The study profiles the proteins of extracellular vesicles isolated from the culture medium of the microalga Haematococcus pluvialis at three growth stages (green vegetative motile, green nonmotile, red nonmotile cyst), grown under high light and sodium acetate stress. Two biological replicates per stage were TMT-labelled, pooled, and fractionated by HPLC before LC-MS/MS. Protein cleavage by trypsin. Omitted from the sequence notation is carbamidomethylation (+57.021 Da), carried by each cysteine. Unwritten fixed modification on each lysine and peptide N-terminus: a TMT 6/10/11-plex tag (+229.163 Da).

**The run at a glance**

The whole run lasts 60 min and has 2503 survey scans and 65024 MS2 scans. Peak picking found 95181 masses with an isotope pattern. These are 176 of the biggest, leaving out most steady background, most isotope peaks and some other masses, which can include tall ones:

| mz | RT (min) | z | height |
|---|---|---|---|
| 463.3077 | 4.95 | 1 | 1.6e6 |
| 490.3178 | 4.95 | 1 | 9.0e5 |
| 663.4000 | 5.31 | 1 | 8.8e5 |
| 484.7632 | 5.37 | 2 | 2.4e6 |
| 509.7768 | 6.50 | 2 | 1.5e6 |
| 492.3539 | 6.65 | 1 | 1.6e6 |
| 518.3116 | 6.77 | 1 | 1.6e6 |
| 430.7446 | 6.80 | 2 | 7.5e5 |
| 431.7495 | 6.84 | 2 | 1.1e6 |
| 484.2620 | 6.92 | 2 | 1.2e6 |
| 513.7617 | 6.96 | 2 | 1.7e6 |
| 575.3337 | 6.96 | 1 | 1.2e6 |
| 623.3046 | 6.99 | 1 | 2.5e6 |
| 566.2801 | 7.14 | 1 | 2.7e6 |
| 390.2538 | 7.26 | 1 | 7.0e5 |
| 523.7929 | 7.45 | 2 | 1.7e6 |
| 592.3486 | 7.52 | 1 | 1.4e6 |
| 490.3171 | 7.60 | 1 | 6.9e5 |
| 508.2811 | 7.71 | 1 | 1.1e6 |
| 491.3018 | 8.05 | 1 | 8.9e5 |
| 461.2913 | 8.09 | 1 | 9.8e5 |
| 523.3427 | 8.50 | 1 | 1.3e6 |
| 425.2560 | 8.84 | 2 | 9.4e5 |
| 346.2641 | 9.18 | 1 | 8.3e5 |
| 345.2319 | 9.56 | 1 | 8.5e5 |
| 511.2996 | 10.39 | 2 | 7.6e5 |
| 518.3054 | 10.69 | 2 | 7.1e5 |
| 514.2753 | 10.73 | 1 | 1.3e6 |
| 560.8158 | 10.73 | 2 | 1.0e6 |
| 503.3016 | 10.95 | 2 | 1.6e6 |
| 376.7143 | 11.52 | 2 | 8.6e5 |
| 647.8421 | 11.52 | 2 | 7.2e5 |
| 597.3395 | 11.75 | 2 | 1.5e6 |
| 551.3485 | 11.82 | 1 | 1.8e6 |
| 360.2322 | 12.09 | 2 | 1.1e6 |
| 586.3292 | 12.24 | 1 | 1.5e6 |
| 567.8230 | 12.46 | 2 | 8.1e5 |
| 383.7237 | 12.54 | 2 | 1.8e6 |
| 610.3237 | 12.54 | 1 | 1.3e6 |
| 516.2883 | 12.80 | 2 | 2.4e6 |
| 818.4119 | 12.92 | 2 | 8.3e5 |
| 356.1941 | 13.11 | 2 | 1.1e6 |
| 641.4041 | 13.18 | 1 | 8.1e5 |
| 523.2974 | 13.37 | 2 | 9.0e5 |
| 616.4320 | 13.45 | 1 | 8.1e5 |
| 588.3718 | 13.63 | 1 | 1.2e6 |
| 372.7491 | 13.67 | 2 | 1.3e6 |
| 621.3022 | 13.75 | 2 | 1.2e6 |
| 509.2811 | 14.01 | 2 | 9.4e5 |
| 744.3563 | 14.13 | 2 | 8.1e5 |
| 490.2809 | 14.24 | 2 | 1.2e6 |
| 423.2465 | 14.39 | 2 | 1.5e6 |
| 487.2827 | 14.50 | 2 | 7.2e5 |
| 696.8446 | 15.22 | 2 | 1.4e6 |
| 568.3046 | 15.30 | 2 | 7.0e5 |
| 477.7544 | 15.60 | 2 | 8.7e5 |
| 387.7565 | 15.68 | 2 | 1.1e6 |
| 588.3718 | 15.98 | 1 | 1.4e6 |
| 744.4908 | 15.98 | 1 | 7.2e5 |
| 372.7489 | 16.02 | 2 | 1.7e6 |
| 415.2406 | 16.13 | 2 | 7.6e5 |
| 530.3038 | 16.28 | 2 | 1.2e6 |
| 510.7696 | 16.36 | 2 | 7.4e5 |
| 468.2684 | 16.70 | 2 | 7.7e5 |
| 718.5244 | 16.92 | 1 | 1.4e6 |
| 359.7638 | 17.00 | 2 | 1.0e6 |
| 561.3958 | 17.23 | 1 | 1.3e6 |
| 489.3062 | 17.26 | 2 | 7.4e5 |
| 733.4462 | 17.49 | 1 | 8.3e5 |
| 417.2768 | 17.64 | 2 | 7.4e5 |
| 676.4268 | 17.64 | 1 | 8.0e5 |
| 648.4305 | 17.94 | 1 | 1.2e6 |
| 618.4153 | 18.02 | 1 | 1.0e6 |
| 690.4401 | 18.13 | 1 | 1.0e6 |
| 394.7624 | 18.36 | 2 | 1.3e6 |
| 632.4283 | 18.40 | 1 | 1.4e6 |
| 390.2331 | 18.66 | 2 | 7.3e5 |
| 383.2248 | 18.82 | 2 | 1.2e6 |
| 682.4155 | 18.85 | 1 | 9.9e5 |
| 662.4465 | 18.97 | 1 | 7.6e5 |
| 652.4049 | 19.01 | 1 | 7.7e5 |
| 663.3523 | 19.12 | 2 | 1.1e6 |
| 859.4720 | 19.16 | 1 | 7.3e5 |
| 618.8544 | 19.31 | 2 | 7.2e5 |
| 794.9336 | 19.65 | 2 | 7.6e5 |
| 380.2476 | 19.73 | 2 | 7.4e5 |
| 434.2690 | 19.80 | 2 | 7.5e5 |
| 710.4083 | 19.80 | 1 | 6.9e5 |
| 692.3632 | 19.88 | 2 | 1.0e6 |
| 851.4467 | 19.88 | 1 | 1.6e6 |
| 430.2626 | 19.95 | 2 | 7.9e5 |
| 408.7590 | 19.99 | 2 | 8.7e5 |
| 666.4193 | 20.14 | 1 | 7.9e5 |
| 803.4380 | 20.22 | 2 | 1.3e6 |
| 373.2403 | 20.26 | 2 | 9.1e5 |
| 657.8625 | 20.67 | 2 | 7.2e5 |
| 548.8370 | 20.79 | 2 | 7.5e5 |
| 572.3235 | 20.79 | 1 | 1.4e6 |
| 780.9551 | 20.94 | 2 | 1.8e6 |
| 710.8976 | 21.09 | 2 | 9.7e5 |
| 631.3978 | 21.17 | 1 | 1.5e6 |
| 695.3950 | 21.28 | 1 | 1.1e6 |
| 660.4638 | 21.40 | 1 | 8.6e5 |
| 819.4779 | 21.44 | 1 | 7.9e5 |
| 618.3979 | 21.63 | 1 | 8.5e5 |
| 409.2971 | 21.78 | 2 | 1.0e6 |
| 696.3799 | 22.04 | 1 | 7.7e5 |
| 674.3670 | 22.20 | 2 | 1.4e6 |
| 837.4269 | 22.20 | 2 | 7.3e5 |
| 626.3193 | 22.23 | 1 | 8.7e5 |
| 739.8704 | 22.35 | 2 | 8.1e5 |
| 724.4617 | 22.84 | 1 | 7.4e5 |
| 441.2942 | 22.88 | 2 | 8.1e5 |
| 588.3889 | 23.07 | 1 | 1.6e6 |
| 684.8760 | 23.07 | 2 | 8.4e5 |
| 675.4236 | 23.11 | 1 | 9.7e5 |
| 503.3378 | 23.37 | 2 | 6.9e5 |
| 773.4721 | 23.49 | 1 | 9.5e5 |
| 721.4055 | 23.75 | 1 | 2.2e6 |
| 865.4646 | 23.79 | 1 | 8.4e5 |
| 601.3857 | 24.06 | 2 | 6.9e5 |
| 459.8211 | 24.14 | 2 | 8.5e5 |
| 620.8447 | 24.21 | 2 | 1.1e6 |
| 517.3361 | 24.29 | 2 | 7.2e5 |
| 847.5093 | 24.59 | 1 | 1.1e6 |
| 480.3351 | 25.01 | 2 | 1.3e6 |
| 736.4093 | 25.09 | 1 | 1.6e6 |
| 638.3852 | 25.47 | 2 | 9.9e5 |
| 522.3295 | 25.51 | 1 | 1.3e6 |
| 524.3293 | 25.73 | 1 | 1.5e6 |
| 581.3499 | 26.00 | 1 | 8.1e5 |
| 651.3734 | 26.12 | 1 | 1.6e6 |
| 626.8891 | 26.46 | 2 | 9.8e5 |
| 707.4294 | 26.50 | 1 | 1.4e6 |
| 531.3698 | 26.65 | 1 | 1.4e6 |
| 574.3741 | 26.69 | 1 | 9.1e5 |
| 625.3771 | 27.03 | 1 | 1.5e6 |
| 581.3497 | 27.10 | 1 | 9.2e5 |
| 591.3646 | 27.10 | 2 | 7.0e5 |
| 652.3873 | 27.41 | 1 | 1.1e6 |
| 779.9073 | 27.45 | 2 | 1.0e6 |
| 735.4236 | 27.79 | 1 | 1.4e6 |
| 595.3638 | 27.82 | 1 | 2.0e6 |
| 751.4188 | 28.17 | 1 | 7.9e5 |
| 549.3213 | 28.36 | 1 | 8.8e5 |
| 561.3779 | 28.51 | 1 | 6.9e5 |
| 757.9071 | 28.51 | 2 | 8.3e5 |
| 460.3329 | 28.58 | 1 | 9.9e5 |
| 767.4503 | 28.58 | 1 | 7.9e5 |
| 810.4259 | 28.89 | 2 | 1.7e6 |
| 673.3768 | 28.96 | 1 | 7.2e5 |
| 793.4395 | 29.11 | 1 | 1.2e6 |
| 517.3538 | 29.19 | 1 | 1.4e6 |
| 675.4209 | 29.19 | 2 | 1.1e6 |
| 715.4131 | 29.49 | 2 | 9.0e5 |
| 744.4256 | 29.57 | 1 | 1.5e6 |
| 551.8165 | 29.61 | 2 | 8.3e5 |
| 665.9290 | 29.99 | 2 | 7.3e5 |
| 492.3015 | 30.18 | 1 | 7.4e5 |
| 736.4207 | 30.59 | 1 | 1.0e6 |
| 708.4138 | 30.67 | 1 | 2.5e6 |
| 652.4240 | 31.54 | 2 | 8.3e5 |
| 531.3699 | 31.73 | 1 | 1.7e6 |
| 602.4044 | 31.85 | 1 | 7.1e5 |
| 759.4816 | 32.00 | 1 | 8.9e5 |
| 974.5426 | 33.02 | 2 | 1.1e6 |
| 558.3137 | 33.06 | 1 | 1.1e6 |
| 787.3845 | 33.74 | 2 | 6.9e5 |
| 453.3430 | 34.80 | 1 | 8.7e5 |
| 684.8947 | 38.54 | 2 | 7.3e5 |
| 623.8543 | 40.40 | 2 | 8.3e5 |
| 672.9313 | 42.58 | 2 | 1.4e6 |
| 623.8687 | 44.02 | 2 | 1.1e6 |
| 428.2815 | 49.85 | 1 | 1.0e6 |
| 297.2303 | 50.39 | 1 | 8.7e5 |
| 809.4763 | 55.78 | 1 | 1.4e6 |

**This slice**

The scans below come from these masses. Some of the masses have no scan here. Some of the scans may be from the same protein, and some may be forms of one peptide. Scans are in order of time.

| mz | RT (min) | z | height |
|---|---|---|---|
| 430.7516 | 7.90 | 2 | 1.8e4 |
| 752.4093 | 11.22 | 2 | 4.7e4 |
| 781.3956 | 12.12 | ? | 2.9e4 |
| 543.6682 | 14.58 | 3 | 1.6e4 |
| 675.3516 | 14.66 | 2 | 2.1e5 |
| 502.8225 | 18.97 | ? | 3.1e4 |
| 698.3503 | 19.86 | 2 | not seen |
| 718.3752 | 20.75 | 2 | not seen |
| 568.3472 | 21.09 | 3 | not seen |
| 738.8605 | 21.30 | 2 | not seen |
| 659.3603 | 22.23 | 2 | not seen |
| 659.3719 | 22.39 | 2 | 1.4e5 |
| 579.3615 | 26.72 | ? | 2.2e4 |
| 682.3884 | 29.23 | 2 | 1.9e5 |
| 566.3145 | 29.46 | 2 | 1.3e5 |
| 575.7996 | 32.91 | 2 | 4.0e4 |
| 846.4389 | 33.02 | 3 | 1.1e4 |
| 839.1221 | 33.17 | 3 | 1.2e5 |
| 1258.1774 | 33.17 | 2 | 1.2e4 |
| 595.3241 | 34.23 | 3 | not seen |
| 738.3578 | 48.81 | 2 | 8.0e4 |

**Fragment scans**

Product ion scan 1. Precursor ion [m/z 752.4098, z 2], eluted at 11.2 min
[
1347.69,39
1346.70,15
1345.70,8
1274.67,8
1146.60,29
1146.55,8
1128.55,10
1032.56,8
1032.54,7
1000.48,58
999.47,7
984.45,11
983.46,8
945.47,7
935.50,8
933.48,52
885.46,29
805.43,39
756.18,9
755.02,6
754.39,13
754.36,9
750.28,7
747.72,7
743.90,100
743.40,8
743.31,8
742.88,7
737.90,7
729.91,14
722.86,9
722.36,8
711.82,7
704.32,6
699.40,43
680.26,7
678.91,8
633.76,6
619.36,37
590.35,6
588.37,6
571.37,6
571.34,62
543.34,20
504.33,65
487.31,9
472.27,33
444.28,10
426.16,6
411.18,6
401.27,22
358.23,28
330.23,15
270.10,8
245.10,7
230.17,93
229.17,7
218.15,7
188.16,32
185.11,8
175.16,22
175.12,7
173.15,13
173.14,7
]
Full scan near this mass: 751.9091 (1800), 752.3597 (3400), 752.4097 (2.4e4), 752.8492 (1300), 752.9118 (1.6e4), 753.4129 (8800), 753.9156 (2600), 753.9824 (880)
Identified fragments:
- parent-NH3 2+, 743.90
- intact tag, 230.17
- y2, 504.33
- b3, 571.34
- b7, 1000.48
- y6, 933.48
- b4, 699.40
- y5, 805.43
- y3, 619.36
- b2, 472.27
- y8, 1146.60
- b6, 885.46
- b1, 358.23
- a3, 543.34
- a1, 330.23
- a2, 444.28
- b8, 1128.55
- y2-NH3, 487.31
- parent-H2O 2+, 743.40
- y7, 1032.56
- b7-NH3, 983.46
Best hit: QNVQGEDQK
Confidence: very high

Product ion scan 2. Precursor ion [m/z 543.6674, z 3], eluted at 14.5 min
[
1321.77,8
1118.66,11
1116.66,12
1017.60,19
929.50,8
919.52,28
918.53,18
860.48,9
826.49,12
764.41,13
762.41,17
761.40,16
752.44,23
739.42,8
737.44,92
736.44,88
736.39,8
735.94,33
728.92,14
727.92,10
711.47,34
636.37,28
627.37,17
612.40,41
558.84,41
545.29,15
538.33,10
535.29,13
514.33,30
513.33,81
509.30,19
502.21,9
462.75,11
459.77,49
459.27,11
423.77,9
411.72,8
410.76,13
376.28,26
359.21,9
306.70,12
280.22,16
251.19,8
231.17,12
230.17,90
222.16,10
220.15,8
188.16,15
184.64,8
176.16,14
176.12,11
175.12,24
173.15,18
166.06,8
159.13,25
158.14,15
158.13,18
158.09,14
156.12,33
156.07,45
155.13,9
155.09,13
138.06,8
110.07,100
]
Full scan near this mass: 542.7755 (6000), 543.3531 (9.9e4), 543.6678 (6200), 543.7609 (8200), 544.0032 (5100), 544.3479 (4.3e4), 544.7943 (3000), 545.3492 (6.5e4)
Identified fragments:
- Imm-H, 110.07
- intact tag, 230.17
- y2, 513.33
- b4 2+, 459.77
- y3, 612.40
- b6 2+, 558.84
- y4, 711.47
- y1, 376.28
- b5 2+, 509.30
- b5, 1017.60
- b4, 918.53
- b7 2+, 627.37
- b6, 1116.66
- y5, 826.49
- y3 2+, 306.70
Best hit: KSEDVVHK
Confidence: moderate

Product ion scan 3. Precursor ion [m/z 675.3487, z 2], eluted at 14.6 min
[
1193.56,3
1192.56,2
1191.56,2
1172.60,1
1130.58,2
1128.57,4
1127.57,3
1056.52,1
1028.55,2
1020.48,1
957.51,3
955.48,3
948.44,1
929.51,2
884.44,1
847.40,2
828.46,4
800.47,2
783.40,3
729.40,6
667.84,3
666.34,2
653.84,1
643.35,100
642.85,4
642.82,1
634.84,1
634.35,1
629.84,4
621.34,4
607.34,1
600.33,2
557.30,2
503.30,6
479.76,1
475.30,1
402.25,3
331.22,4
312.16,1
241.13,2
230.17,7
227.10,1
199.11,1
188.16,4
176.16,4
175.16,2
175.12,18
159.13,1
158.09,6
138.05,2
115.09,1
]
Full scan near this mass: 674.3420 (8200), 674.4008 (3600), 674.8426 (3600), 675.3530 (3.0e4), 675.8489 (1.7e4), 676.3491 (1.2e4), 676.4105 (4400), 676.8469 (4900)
Identified fragments:
- parent-CH4SO 2+, 643.35
- y1, 175.12
- intact tag, 230.17
- b3, 503.30
- y1-NH3, 158.09
- b5, 729.40
- b6, 828.46
- b1, 331.22
- b7, 957.51
- y7-CH4SO, 783.40
- b2, 402.25
- y9-CH4SO, 955.48
- parent-H2O 2+, 666.34
- y7, 847.40
- a6, 800.47
- a7, 929.51
- b8, 1028.55
- y5-CH4SO, 557.30
- a3, 475.30
- y8-CH4SO, 884.44
- y8, 948.44
Best hit: TATPEVEAM(ox)R
Confidence: very high

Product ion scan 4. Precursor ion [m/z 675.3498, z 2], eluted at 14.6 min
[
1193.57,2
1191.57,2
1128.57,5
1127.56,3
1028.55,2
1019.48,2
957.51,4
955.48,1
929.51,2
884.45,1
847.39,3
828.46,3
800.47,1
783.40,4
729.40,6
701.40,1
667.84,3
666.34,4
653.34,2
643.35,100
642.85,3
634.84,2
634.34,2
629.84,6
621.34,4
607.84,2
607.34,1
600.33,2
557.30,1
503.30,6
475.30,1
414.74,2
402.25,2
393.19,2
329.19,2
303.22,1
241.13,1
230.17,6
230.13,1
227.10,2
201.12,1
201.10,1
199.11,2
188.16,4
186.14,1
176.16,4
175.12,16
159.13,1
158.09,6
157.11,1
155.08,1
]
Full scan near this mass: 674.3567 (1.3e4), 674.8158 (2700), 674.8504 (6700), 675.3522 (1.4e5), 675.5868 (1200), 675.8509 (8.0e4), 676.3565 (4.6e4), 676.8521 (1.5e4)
The same precursor as scan 3 and at about the same time. The peaks in common include scan 3's b2, b3, b5, b6, b7, b8, y1 and y7.
Identified fragments:
- parent-CH4SO 2+, 643.35
- y1, 175.12
- intact tag, 230.17
- y1-NH3, 158.09
- b5, 729.40
- b3, 503.30
- parent-H2O 2+, 666.34
- y7-CH4SO, 783.40
- b7, 957.51
- b6, 828.46
- y7, 847.39
- a7, 929.51
- b8, 1028.55
- y3, 393.19
- b2, 402.25
- y9, 1019.48
- y3-CH4SO, 329.19
- y5-CH4SO, 557.30
- a6, 800.47
- y9-CH4SO, 955.48
- a3, 475.30
- a5, 701.40
- a1, 303.22
- y1-H2O, 157.11
Best hit: TATPEVEAM(ox)R
Confidence: very high

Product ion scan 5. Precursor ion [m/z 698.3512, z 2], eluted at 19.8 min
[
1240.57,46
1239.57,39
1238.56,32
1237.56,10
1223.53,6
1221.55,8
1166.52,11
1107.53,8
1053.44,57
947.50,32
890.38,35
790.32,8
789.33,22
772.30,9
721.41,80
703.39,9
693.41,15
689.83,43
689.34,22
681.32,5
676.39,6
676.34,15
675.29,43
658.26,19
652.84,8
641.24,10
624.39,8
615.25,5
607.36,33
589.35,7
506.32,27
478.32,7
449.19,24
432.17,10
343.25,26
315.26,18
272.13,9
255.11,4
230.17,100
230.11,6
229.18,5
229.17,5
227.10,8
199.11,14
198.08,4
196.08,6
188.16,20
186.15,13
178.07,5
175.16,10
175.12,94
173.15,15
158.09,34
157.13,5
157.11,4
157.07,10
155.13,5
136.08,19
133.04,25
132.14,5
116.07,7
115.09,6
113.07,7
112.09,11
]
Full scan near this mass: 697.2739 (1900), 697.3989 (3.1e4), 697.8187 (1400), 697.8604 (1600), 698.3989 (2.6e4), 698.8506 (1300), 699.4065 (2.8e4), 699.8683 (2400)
Identified fragments:
- intact tag, 230.17
- y1, 175.12
- b4, 721.41
- y8, 1053.44
- y5, 675.29
- parent-NH3 2+, 689.83
- y7, 890.38
- y1-NH3, 158.09
- b3, 607.36
- b6, 947.50
- b2, 506.32
- b1, 343.25
- Imm-C(cam), 133.04
- y3, 449.19
- y6, 789.33
- parent-H2O 2+, 689.34
- y5-NH3, 658.26
- Imm-Y, 136.08
- a1, 315.26
- a4, 693.41
- internal PE-CO, 199.11
- Imm-R-NH3, 112.09
- y3-NH3, 432.17
- y2-NH3, 272.13
- y6-NH3, 772.30
- b4-H2O, 703.39
- internal PE, 227.10
- b7, 1107.53
- b3-H2O, 589.35
- a2, 478.32
- y1-H2O, 157.11
Best hit: LYTNPECNR
Confidence: very high

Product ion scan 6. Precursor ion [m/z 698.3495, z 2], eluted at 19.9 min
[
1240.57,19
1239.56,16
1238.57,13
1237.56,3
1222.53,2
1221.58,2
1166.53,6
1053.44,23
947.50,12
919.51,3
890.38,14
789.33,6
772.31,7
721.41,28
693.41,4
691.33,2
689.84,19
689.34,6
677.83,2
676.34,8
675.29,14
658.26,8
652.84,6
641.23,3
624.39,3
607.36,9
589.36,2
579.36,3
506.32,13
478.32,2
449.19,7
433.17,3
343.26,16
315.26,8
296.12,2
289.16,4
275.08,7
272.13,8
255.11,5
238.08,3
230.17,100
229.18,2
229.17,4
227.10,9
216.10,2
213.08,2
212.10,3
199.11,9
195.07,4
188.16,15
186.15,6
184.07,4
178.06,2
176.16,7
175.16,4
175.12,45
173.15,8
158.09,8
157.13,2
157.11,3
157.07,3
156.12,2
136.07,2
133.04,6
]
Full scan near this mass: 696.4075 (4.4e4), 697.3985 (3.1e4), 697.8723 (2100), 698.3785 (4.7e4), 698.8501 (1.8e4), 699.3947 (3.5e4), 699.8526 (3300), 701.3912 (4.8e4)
Same precursor as scan 5 and at about the same time. Recurring here: scan 5's b4, b6, y1, y3, y5, y6, y7 and y8.
Identified fragments:
- intact tag, 230.17
- y1, 175.12
- b4, 721.41
- y8, 1053.44
- parent-NH3 2+, 689.84
- b1, 343.26
- y5, 675.29
- y7, 890.38
- b2, 506.32
- b6, 947.50
- b3, 607.36
- internal PE, 227.10
- internal PE-CO, 199.11
- y5-NH3, 658.26
- y2-NH3, 272.13
- a1, 315.26
- y1-NH3, 158.09
- y6-NH3, 772.31
- y3, 449.19
- internal CN, 275.08
- parent-H2O 2+, 689.34
- y6, 789.33
- Imm-C(cam), 133.04
- y2, 289.16
- a4, 693.41
- internal NP, 212.10
- a3, 579.36
- a6, 919.51
- y1-H2O, 157.11
- internal TN, 216.10
- a2, 478.32
- b3-H2O, 589.36
- Imm-Y, 136.07
- b8, 1221.58
Best hit: LYTNPECNR
Confidence: very high

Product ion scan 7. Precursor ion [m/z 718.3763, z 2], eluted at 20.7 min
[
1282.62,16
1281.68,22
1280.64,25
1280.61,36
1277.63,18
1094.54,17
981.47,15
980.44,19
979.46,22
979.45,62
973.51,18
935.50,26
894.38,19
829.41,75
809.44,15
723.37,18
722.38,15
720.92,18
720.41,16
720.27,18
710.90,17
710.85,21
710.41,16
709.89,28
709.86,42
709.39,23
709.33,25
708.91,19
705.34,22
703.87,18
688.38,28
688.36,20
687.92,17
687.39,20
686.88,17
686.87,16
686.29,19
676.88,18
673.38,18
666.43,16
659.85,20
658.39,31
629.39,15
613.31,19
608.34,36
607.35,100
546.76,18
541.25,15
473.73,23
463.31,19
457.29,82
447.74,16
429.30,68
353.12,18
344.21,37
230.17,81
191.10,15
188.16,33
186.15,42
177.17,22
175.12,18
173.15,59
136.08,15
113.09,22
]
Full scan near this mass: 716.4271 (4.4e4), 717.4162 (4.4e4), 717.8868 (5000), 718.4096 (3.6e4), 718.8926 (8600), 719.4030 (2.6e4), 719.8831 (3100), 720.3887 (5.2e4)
Identified fragments:
- y3, 607.35
- b2, 457.29
- intact tag, 230.17
- b5, 829.41
- a2, 429.30
- parent-NH3 2+, 709.86
- b1, 344.21
- y4-NH3, 705.34
- y6, 979.46
- y7 2+, 546.76
- y4, 722.38
Best hit: NLPCDACK
Confidence: high

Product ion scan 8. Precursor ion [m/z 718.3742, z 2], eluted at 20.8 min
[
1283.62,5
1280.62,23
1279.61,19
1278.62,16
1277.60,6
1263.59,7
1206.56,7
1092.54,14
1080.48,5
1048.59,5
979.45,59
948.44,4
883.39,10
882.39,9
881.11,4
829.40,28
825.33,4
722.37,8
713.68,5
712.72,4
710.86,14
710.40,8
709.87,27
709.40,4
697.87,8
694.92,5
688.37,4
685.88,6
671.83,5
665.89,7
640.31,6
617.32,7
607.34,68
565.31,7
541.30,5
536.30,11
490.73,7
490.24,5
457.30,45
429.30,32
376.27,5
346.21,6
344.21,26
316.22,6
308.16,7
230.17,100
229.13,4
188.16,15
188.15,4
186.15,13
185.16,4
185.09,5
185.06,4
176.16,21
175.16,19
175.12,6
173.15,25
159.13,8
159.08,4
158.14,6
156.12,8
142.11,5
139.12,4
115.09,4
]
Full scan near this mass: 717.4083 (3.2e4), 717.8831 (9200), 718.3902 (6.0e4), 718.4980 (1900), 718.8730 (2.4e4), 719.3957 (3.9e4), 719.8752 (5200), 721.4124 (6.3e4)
The same precursor as scan 7 and at about the same time. Recurring here: scan 7's b1, b2, b5, y3, y4 and y6.
Identified fragments:
- intact tag, 230.17
- y3, 607.34
- y6, 979.45
- b2, 457.30
- a2, 429.30
- b5, 829.40
- parent-NH3 2+, 709.87
- b1, 344.21
- y7, 1092.54
- y2, 536.30
- y5 M+1, 883.39
- y5, 882.39
- y4, 722.37
- a1, 316.22
- y6 2+, 490.24
- y1, 376.27
Best hit: NLPCDACK
Confidence: very high

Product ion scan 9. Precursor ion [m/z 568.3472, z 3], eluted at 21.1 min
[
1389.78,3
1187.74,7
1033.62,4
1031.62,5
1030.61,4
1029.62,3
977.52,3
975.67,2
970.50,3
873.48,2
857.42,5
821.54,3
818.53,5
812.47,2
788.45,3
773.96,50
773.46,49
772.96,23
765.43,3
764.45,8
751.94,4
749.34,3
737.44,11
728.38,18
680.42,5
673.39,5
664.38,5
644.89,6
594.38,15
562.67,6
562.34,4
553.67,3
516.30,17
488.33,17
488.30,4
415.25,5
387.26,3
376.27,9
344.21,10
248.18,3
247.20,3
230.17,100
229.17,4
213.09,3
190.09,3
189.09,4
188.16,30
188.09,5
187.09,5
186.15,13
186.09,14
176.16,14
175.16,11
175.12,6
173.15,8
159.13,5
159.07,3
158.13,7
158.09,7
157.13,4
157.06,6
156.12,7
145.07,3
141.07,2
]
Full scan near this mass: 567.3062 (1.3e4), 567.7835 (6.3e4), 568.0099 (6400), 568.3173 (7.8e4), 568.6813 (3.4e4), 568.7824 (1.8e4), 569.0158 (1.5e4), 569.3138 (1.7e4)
Identified fragments:
- intact tag, 230.17
- b5, 728.38
- b3, 516.30
- y4 2+, 488.33
- y6 2+, 594.38
- b1, 344.21
- y1, 376.27
- y6, 1187.74
- parent-NH3 3+, 562.67
- y7 2+, 644.89
- b8 2+, 664.38
- b6, 857.42
- y8 2+, 680.42
- b2, 415.25
- parent-H2O 3+, 562.34
- a3, 488.30
- a2, 387.26
- b7, 970.50
- internal PDELK, 812.47
- y4, 975.67
Best hit: NATPDELKK
Confidence: very high

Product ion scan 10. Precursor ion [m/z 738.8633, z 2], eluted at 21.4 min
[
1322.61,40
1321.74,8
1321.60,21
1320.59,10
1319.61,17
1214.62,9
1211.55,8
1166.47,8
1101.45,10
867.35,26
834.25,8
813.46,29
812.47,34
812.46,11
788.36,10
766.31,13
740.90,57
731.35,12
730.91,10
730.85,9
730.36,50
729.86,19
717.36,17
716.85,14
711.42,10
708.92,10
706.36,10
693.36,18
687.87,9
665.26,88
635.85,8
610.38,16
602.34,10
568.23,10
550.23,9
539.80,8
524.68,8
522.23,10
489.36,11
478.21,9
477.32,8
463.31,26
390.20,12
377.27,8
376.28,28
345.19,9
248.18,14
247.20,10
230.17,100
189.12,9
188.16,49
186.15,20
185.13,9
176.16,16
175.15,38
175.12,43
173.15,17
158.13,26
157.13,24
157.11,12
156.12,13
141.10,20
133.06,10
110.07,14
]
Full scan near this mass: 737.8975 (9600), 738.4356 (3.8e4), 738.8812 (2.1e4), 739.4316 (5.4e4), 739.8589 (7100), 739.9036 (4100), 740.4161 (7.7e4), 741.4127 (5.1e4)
Identified fragments:
- intact tag, 230.17
- b3, 665.26
- parent-NH3 2+, 730.36
- y5, 812.47
- y1, 376.28
- b5, 867.35
- y2, 463.31
- parent-H2O 2+, 729.86
- y3, 610.38
- b4, 766.31
- b1, 390.20
- a2, 522.23
- y4, 711.42
- b7, 1101.45
- b2, 550.23
Best hit: CCDTTFSK
Confidence: very high

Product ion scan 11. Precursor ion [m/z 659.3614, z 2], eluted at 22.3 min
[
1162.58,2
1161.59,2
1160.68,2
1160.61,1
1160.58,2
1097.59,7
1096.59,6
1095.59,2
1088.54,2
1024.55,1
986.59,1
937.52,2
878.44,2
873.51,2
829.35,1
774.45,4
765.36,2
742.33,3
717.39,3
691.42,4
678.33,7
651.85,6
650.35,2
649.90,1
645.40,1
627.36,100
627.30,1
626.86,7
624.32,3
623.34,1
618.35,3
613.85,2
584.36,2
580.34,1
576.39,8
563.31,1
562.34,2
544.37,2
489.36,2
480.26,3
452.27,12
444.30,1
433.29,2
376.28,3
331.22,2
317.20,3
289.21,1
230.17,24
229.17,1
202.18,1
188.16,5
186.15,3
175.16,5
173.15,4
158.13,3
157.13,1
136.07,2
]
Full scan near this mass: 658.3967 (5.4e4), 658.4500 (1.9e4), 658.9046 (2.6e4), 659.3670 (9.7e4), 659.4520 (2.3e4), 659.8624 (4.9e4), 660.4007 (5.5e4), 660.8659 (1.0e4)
Identified fragments:
- parent-CH4SO 2+, 627.36
- intact tag, 230.17
- a2, 452.27
- y3, 576.39
- b4-CH4SO, 678.33
- y4, 691.42
- y5-CH4SO, 774.45
- b4, 742.33
- y1, 376.28
- b2, 480.26
- b1, 317.20
- parent-H2O 2+, 650.35
- y2, 489.36
- b5-CH4SO, 765.36
- Imm-Y, 136.07
- y6-CH4SO, 937.52
- b6-CH4SO, 878.44
- b5, 829.35
- a1, 289.21
- b3, 627.30
Best hit: SYM(ox)DSLK
Confidence: very high

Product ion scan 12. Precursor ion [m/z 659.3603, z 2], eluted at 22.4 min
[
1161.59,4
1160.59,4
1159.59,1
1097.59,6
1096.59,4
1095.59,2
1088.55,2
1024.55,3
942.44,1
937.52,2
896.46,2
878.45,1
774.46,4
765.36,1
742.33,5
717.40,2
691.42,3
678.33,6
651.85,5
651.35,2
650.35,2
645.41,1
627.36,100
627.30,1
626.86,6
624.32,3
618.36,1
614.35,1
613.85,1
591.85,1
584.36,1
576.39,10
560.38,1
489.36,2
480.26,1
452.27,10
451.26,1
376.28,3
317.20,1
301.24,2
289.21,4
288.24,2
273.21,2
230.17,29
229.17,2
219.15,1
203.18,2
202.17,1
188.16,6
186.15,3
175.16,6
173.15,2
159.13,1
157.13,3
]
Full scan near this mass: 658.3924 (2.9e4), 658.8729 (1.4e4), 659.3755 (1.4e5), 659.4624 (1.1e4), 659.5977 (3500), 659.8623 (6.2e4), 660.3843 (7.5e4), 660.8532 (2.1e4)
The same precursor as scan 11 and at about the same time. The peaks in common include that scan's b1, b2, b3, b4, y1, y2, y3 and y4.
Identified fragments:
- parent-CH4SO 2+, 627.36
- intact tag, 230.17
- a2, 452.27
- y3, 576.39
- b4-CH4SO, 678.33
- b4, 742.33
- a1, 289.21
- y5-CH4SO, 774.46
- y1, 376.28
- y4, 691.42
- y6-CH4SO, 937.52
- y2, 489.36
- parent-H2O 2+, 650.35
- b2, 480.26
- b1, 317.20
- b6-CH4SO, 878.45
- b6, 942.44
- b3, 627.30
- b5-CH4SO, 765.36
Best hit: SYM(ox)DSLK
Confidence: very high

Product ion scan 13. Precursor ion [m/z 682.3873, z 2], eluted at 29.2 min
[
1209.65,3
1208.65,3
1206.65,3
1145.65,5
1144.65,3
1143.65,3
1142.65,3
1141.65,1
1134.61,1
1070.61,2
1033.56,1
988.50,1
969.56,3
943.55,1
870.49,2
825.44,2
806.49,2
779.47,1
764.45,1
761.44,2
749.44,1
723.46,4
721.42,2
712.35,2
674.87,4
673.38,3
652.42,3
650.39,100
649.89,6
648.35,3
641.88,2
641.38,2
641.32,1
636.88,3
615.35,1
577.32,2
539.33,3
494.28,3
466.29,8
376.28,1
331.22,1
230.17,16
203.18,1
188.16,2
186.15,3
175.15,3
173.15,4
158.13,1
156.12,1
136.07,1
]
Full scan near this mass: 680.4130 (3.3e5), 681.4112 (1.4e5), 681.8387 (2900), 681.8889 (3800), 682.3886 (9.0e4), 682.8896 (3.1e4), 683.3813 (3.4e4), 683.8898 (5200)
Identified fragments:
- parent-CH4SO 2+, 650.39
- intact tag, 230.17
- a2, 466.29
- y4, 723.46
- y2, 539.33
- parent-H2O 2+, 673.38
- b4-CH4SO, 648.35
- y6-CH4SO, 969.56
- y3, 652.42
- b2, 494.28
- b5-CH4SO, 761.44
- b5, 825.44
- y5-CH4SO, 806.49
- b3-CH4SO, 577.32
- b4, 712.35
- y5, 870.49
- b1, 331.22
- b3, 641.32
- Imm-Y, 136.07
- y1, 376.28
- y6, 1033.56
- b6, 988.50
Best hit: TYM(ox)ALYK
Confidence: very high

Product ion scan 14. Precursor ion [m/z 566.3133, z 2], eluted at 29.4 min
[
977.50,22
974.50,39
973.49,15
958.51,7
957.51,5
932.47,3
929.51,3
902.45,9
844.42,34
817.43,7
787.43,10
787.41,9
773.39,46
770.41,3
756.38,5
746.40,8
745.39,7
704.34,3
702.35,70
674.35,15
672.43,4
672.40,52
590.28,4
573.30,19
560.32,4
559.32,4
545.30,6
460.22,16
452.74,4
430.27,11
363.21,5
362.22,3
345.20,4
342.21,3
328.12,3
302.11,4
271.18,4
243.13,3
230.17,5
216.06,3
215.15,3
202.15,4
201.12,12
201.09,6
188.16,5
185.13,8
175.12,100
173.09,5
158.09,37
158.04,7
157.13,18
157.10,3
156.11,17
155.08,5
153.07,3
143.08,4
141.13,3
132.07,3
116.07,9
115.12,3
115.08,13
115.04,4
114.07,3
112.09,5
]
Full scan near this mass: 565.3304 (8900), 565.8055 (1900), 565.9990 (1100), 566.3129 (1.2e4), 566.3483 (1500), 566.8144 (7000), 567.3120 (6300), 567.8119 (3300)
Identified fragments:
- y1, 175.12
- b4, 702.35
- y6, 672.40
- b5, 773.39
- y1-NH3, 158.09
- b6, 844.42
- b3, 573.30
- internal AL-CO, 157.13
- b2, 460.22
- a4, 674.35
- y4, 430.27
- y7, 787.43
- internal AL, 185.13
- a5, 745.39
- a3, 545.30
- internal EA, 201.09
- Imm-R-NH3, 112.09
- b7, 957.51
- y2-NH3, 271.18
- b1, 345.20
- y5, 559.32
- y7-NH3, 770.41
- internal LE, 243.13
- y3-NH3, 342.21
Best hit: DDLEAALR
Confidence: high

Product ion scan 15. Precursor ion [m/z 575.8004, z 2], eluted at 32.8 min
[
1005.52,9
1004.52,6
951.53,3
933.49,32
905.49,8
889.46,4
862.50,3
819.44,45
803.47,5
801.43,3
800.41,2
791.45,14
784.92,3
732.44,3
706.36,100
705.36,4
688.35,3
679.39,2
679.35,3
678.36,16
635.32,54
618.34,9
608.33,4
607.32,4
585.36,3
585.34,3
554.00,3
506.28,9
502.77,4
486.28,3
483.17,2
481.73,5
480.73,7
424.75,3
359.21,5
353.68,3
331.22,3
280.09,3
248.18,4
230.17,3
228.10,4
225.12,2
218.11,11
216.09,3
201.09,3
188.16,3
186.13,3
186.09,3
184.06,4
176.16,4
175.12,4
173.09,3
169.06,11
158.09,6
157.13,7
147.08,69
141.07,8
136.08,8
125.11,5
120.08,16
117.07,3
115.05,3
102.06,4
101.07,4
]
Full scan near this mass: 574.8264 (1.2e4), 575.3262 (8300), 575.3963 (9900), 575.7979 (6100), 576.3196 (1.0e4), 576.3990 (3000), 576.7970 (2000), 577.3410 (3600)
Identified fragments:
- b4, 706.36
- y1, 147.08
- b3, 635.32
- b5, 819.44
- b6, 933.49
- Imm-F, 120.08
- a4, 678.36
- a5, 791.45
- y2, 218.11
- b2, 506.28
- a6, 905.49
- b7, 1004.52
- internal NA-CO, 158.09
- b1, 359.21
- Imm-Q, 101.07
- Imm-E, 102.06
- a3, 607.32
- b4-H2O, 688.35
- internal NA, 186.09
- y2-NH3, 201.09
- intact tag, 230.17
- b5-H2O, 801.43
- a1, 331.22
Best hit: EFEALNAQ
Confidence: very high

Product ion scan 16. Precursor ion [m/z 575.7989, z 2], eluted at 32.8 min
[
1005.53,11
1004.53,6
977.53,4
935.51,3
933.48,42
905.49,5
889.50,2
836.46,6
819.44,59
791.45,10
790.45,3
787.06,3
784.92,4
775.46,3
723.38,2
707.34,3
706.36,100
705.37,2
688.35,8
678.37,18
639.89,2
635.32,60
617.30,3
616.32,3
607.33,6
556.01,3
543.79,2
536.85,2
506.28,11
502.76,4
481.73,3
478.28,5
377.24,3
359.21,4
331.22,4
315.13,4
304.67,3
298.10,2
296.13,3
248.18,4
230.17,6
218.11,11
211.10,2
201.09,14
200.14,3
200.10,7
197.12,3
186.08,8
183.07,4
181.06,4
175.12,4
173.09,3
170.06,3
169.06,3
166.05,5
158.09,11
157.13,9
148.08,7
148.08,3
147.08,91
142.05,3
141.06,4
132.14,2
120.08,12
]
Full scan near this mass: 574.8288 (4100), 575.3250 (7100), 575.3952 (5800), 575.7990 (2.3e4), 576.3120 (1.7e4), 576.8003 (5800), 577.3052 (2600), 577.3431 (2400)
The same precursor as scan 15 and at about the same time. The peaks in common include that scan's b2, b3, b4, b5, b6, b7, y1 and y2.
Identified fragments:
- b4, 706.36
- y1, 147.08
- b3, 635.32
- b5, 819.44
- b6, 933.48
- a4, 678.37
- y2-NH3, 201.09
- Imm-F, 120.08
- internal NA-CO, 158.09
- b2, 506.28
- y2, 218.11
- a5, 791.45
- b4-H2O, 688.35
- internal NA, 186.08
- a3, 607.33
- intact tag, 230.17
- b7, 1004.53
- a6, 905.49
- a2, 478.28
- y3-NH3, 315.13
- b1, 359.21
- a1, 331.22
- y1 M+1, 148.08
Best hit: EFEALNAQ
Confidence: very high

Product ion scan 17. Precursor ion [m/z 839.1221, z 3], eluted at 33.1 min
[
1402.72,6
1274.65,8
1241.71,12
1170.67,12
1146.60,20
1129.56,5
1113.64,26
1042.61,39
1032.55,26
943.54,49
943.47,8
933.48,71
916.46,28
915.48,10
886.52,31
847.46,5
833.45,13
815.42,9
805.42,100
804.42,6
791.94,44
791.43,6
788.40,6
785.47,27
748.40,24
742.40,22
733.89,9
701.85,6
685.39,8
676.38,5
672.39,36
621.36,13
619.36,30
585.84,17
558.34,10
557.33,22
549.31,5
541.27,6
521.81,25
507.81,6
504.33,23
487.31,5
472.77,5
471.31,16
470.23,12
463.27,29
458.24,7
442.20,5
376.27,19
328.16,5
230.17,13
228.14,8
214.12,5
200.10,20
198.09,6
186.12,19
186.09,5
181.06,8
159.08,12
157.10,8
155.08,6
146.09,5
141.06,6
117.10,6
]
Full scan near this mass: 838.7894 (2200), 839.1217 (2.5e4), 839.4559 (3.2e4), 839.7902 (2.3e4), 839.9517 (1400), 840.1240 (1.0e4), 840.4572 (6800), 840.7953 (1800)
Relative to scan 1, the neutral mass is about 1011.54 Da heavier. The peaks in common include scan 1's y2, y3, y5, y6, y7 and y8.
Identified fragments:
- y5, 805.42
- y6, 933.48
- b8, 943.54
- b9, 1042.61
- b5, 672.39
- b7, 886.52
- y3, 619.36
- y6-NH3, 916.46
- b6, 785.47
- b10, 1113.64
- y7, 1032.55
- y4, 748.40
- y2, 504.33
- y8, 1146.60
- internal AQ, 200.10
- y1, 376.27
- internal NV-CO, 186.12
- b3, 471.31
- intact tag, 230.17
- parent-NH3 3+, 833.45
- b12, 1241.71
- internal TG, 159.08
- internal QNVQ, 470.23
- b11, 1170.67
- b4, 558.34
- y6-H2O, 915.48
- y14 2+, 815.42
- internal NL, 228.14
- y9, 1274.65
- internal GV, 157.10
- y6-H2O 2+, 458.24
- y5-NH3, 788.40
- internal TG-H2O, 141.06
- y11 2+, 701.85
- y11, 1402.72
- internal NV, 214.12
- internal QG, 186.09
- y8-NH3, 1129.56
- y2-NH3, 487.31
Best hit: AGISNLTGVAGAQNVQGEDQK
Confidence: very high

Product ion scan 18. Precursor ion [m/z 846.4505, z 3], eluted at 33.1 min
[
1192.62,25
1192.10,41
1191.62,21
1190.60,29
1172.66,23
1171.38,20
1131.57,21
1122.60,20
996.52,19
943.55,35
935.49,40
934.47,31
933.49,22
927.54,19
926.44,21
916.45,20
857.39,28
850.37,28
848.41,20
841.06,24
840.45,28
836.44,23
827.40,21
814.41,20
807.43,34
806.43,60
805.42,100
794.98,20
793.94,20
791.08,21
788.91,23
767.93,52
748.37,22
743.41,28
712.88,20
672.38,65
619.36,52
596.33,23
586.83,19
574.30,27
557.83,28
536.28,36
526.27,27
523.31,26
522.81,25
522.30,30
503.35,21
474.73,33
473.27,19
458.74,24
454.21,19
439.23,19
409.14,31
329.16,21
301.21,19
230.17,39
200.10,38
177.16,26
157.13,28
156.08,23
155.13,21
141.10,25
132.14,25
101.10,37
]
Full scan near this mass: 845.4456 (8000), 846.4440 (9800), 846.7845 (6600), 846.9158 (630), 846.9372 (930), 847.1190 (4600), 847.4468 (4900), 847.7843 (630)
Identified fragments: no ion series assigned
Best hit: unidentified

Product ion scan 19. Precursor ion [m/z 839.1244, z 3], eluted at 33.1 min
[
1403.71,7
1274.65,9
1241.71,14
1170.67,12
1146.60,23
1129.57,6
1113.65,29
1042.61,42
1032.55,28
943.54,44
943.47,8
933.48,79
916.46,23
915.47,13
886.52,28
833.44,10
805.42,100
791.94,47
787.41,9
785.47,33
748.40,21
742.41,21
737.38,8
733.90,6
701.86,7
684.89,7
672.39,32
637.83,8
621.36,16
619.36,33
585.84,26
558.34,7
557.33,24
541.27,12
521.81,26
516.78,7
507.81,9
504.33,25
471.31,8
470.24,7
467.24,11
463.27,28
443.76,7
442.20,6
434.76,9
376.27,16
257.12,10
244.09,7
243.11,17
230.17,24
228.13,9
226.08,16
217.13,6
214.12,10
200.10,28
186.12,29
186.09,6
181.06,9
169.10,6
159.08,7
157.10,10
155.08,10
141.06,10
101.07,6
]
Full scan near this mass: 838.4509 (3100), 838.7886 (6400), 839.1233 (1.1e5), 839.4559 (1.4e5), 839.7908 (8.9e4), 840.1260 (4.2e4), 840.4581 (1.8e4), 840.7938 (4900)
Same precursor as scan 17 and at about the same time. Shared peaks include that scan's y3, y4, y5, y6, y7, y8, y9 and y11 2+.
Identified fragments:
- y5, 805.42
- y6, 933.48
- b8, 943.54
- b9, 1042.61
- b6, 785.47
- y3, 619.36
- b5, 672.39
- b10, 1113.65
- internal NV-CO, 186.12
- internal AQ, 200.10
- y7, 1032.55
- b7, 886.52
- y2, 504.33
- intact tag, 230.17
- y8, 1146.60
- y6-NH3, 916.46
- y4, 748.40
- internal QN, 243.11
- y1, 376.27
- b12, 1241.71
- y6-H2O, 915.47
- b11, 1170.67
- y6 2+, 467.24
- internal GV, 157.10
- internal GAQ, 257.12
- parent-NH3 3+, 833.44
- internal NV, 214.12
- internal TG-H2O, 141.06
- internal NL, 228.13
- y9, 1274.65
- y5-H2O, 787.41
- y12 2+, 737.38
- b3, 471.31
- y9 2+, 637.83
- y7 2+, 516.78
- internal TG, 159.08
- internal QNVQ, 470.24
- b4, 558.34
- internal DQ, 244.09
- y11 2+, 701.86
- y8-NH3, 1129.57
- Imm-Q, 101.07
- internal QG, 186.09
Best hit: AGISNLTGVAGAQNVQGEDQK
Confidence: very high

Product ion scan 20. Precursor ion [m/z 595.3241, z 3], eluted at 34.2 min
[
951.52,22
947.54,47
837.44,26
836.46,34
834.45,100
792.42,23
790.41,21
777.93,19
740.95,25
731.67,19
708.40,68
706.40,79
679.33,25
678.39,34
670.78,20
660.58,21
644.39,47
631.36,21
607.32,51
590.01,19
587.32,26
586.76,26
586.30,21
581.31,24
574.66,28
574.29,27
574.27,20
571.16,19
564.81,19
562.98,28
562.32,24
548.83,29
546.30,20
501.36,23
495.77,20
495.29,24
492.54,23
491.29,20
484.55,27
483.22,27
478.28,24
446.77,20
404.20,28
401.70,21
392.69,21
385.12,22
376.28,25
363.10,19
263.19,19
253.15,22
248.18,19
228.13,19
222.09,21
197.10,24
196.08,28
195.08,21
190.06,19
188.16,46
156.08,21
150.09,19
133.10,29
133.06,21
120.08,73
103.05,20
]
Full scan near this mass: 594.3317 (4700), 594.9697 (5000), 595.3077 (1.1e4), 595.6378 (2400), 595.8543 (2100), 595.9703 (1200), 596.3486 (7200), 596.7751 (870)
Identified fragments:
- b5, 834.45
- b4, 706.40
- Imm-F, 120.08
- y4, 708.40
- b3, 607.32
- y4-CH4SO, 644.39
- b6, 947.54
- y5, 837.44
- y1, 376.28
- b2, 478.28
- y3-H2O, 562.32
Best hit: TFEVQIEQGM(ox)K
Confidence: very high

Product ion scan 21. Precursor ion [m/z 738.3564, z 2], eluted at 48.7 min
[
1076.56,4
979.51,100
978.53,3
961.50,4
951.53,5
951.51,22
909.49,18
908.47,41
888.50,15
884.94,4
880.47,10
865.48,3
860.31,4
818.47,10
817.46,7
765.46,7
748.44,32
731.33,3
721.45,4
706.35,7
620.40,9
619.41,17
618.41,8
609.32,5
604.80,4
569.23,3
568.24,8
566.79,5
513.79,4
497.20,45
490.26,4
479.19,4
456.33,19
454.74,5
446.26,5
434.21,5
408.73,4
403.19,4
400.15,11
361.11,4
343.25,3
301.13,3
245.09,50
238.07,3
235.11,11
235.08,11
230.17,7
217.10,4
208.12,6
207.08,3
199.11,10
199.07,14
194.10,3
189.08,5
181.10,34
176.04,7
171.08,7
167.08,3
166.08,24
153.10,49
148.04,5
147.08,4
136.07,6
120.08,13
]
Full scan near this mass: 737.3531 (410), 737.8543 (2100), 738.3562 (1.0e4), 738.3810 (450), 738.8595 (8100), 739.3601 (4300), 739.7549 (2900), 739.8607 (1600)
Identified fragments:
- b6, 979.51
- internal PM(ox), 245.09
- y4, 497.20
- b5, 908.47
- b4, 748.44
- y1, 166.08
- a6, 951.51
- b2, 456.33
- b3, 619.41
- Imm-F, 120.08
- y2-H2O, 235.11
- y3, 400.15
- internal M(ox)S, 235.08
- y5, 568.24
- intact tag, 230.17
- parent-CH4SO 2+, 706.35
- y4-H2O, 479.19
- b6-H2O, 961.50
- internal PM(ox)-CO, 217.10
- b7, 1076.56
- b1, 343.25
Best hit: LLYECAPM(ox)SF
Confidence: very high

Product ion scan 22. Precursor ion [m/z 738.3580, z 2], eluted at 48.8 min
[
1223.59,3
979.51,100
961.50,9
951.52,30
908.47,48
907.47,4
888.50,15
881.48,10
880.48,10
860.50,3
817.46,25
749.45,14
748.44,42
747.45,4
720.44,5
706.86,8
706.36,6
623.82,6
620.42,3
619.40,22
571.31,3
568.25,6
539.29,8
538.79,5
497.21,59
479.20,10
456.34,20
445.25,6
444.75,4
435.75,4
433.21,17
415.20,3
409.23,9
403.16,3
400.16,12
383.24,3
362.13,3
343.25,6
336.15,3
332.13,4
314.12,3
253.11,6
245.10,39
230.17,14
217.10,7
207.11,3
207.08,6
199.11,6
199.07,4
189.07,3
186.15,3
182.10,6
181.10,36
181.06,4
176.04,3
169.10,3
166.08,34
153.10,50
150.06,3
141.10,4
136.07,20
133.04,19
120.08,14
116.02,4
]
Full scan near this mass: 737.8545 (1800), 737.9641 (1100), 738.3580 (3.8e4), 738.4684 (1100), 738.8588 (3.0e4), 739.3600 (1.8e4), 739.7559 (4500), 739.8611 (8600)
The same precursor as scan 21 and at about the same time. Recurring here: that scan's b3, b4, b5, b6, y1, y3, y4 and y5.
Identified fragments:
- b6, 979.51
- y4, 497.21
- b5, 908.47
- b4, 748.44
- internal PM(ox), 245.10
- y1, 166.08
- a6, 951.52
- b3, 619.40
- Imm-Y, 136.07
- b2, 456.34
- Imm-C(cam), 133.04
- y4-CH4SO, 433.21
- intact tag, 230.17
- Imm-F, 120.08
- y3, 400.16
- a5 M+1, 881.48
- a5, 880.48
- y4-H2O, 479.20
- b6-H2O, 961.50
- parent-CH4SO 2+ M+1, 706.86
- internal PM(ox)-CO, 217.10
- y2, 253.11
- parent-CH4SO 2+, 706.36
- y5, 568.25
- b1, 343.25
- a4, 720.44
- internal AP-CO, 141.10
- internal PM(ox)S, 332.13
- b8, 1223.59
- y3-CH4SO, 336.15
- internal AP, 169.10
- internal PM(ox)S-H2O, 314.12
- internal APM(ox)S, 403.16
Best hit: LLYECAPM(ox)SF
Confidence: very high

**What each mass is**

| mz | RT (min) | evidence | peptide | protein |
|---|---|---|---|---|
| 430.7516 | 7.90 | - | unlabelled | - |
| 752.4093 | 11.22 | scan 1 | QNVQGEDQK | fructose-bisphosphatase (A0A699Z2K5) |
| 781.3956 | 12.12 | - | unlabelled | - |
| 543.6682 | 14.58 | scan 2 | KSEDVVHK (uncertain) | Uncharacterized protein (A0A699YU12), if the peptide is right |
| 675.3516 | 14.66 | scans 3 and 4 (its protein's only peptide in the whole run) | TATPEVEAM(ox)R | Aldehyde-alcohol dehydrogenase (A0A6A0AC04) (rests on one peptide) |
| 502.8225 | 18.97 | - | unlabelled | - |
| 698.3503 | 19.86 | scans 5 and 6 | LYTNPECNR | DUF3707 domain-containing protein (A0A699YVY0) |
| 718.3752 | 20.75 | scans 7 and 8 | NLPCDACK | Uncharacterized protein (A0A699YU12) |
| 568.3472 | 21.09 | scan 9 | NATPDELKK | Uncharacterized protein (A0A699YU12) |
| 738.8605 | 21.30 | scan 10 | CCDTTFSK | DUF3707 domain-containing protein (A0A699YVY0) |
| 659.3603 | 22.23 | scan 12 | SYM(ox)DSLK | fructose-bisphosphatase (A0A699Z2K5) |
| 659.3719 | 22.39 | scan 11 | SYM(ox)DSLK | fructose-bisphosphatase (A0A699Z2K5) |
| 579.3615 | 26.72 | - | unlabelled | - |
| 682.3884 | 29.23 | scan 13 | TYM(ox)ALYK | rpl23 |
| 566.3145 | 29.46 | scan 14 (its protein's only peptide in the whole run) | DDLEAALR | Starch synthase, chloroplastic/amyloplastic (A0A6A0ADC2) (rests on one peptide) |
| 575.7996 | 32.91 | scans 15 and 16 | EFEALNAQ | thioredoxin-dependent peroxiredoxin (A0A699ZZR8) |
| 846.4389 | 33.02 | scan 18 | unlabelled | - |
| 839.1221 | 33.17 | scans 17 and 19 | AGISNLTGVAGAQNVQGEDQK | fructose-bisphosphatase (A0A699Z2K5) |
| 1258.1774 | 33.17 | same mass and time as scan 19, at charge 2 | AGISNLTGVAGAQNVQGEDQK | fructose-bisphosphatase (A0A699Z2K5) |
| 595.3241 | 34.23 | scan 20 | TFEVQIEQGM(ox)K | Uncharacterized protein (A0A699YU12) |
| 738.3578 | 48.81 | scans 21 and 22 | LLYECAPM(ox)SF | fructose-bisphosphatase (A0A699Z2K5) |

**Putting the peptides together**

- Scans 1, 11, 12, 17, 19, 21 and 22: 4 peptides of fructose-bisphosphatase (HaLaN_13288, A0A699Z2K5, Haematococcus lacustris). These scans cover residues 100-120, 286-292 and 339-348 of its 395 residues.
- Scans 5, 6 and 10: 2 peptides of DUF3707 domain-containing protein (HaLaN_10443, A0A699YVY0, Haematococcus lacustris). These scans cover residues 106-113 and 116-124 of its 254 residues.
- Scans 7, 8, 9 and 20: 3 peptides of Uncharacterized protein (HaLaN_06649, A0A699YU12, Haematococcus lacustris). These scans cover residues 32-40, 114-121 and 190-200 of its 396 residues. Scan 2 may belong here too.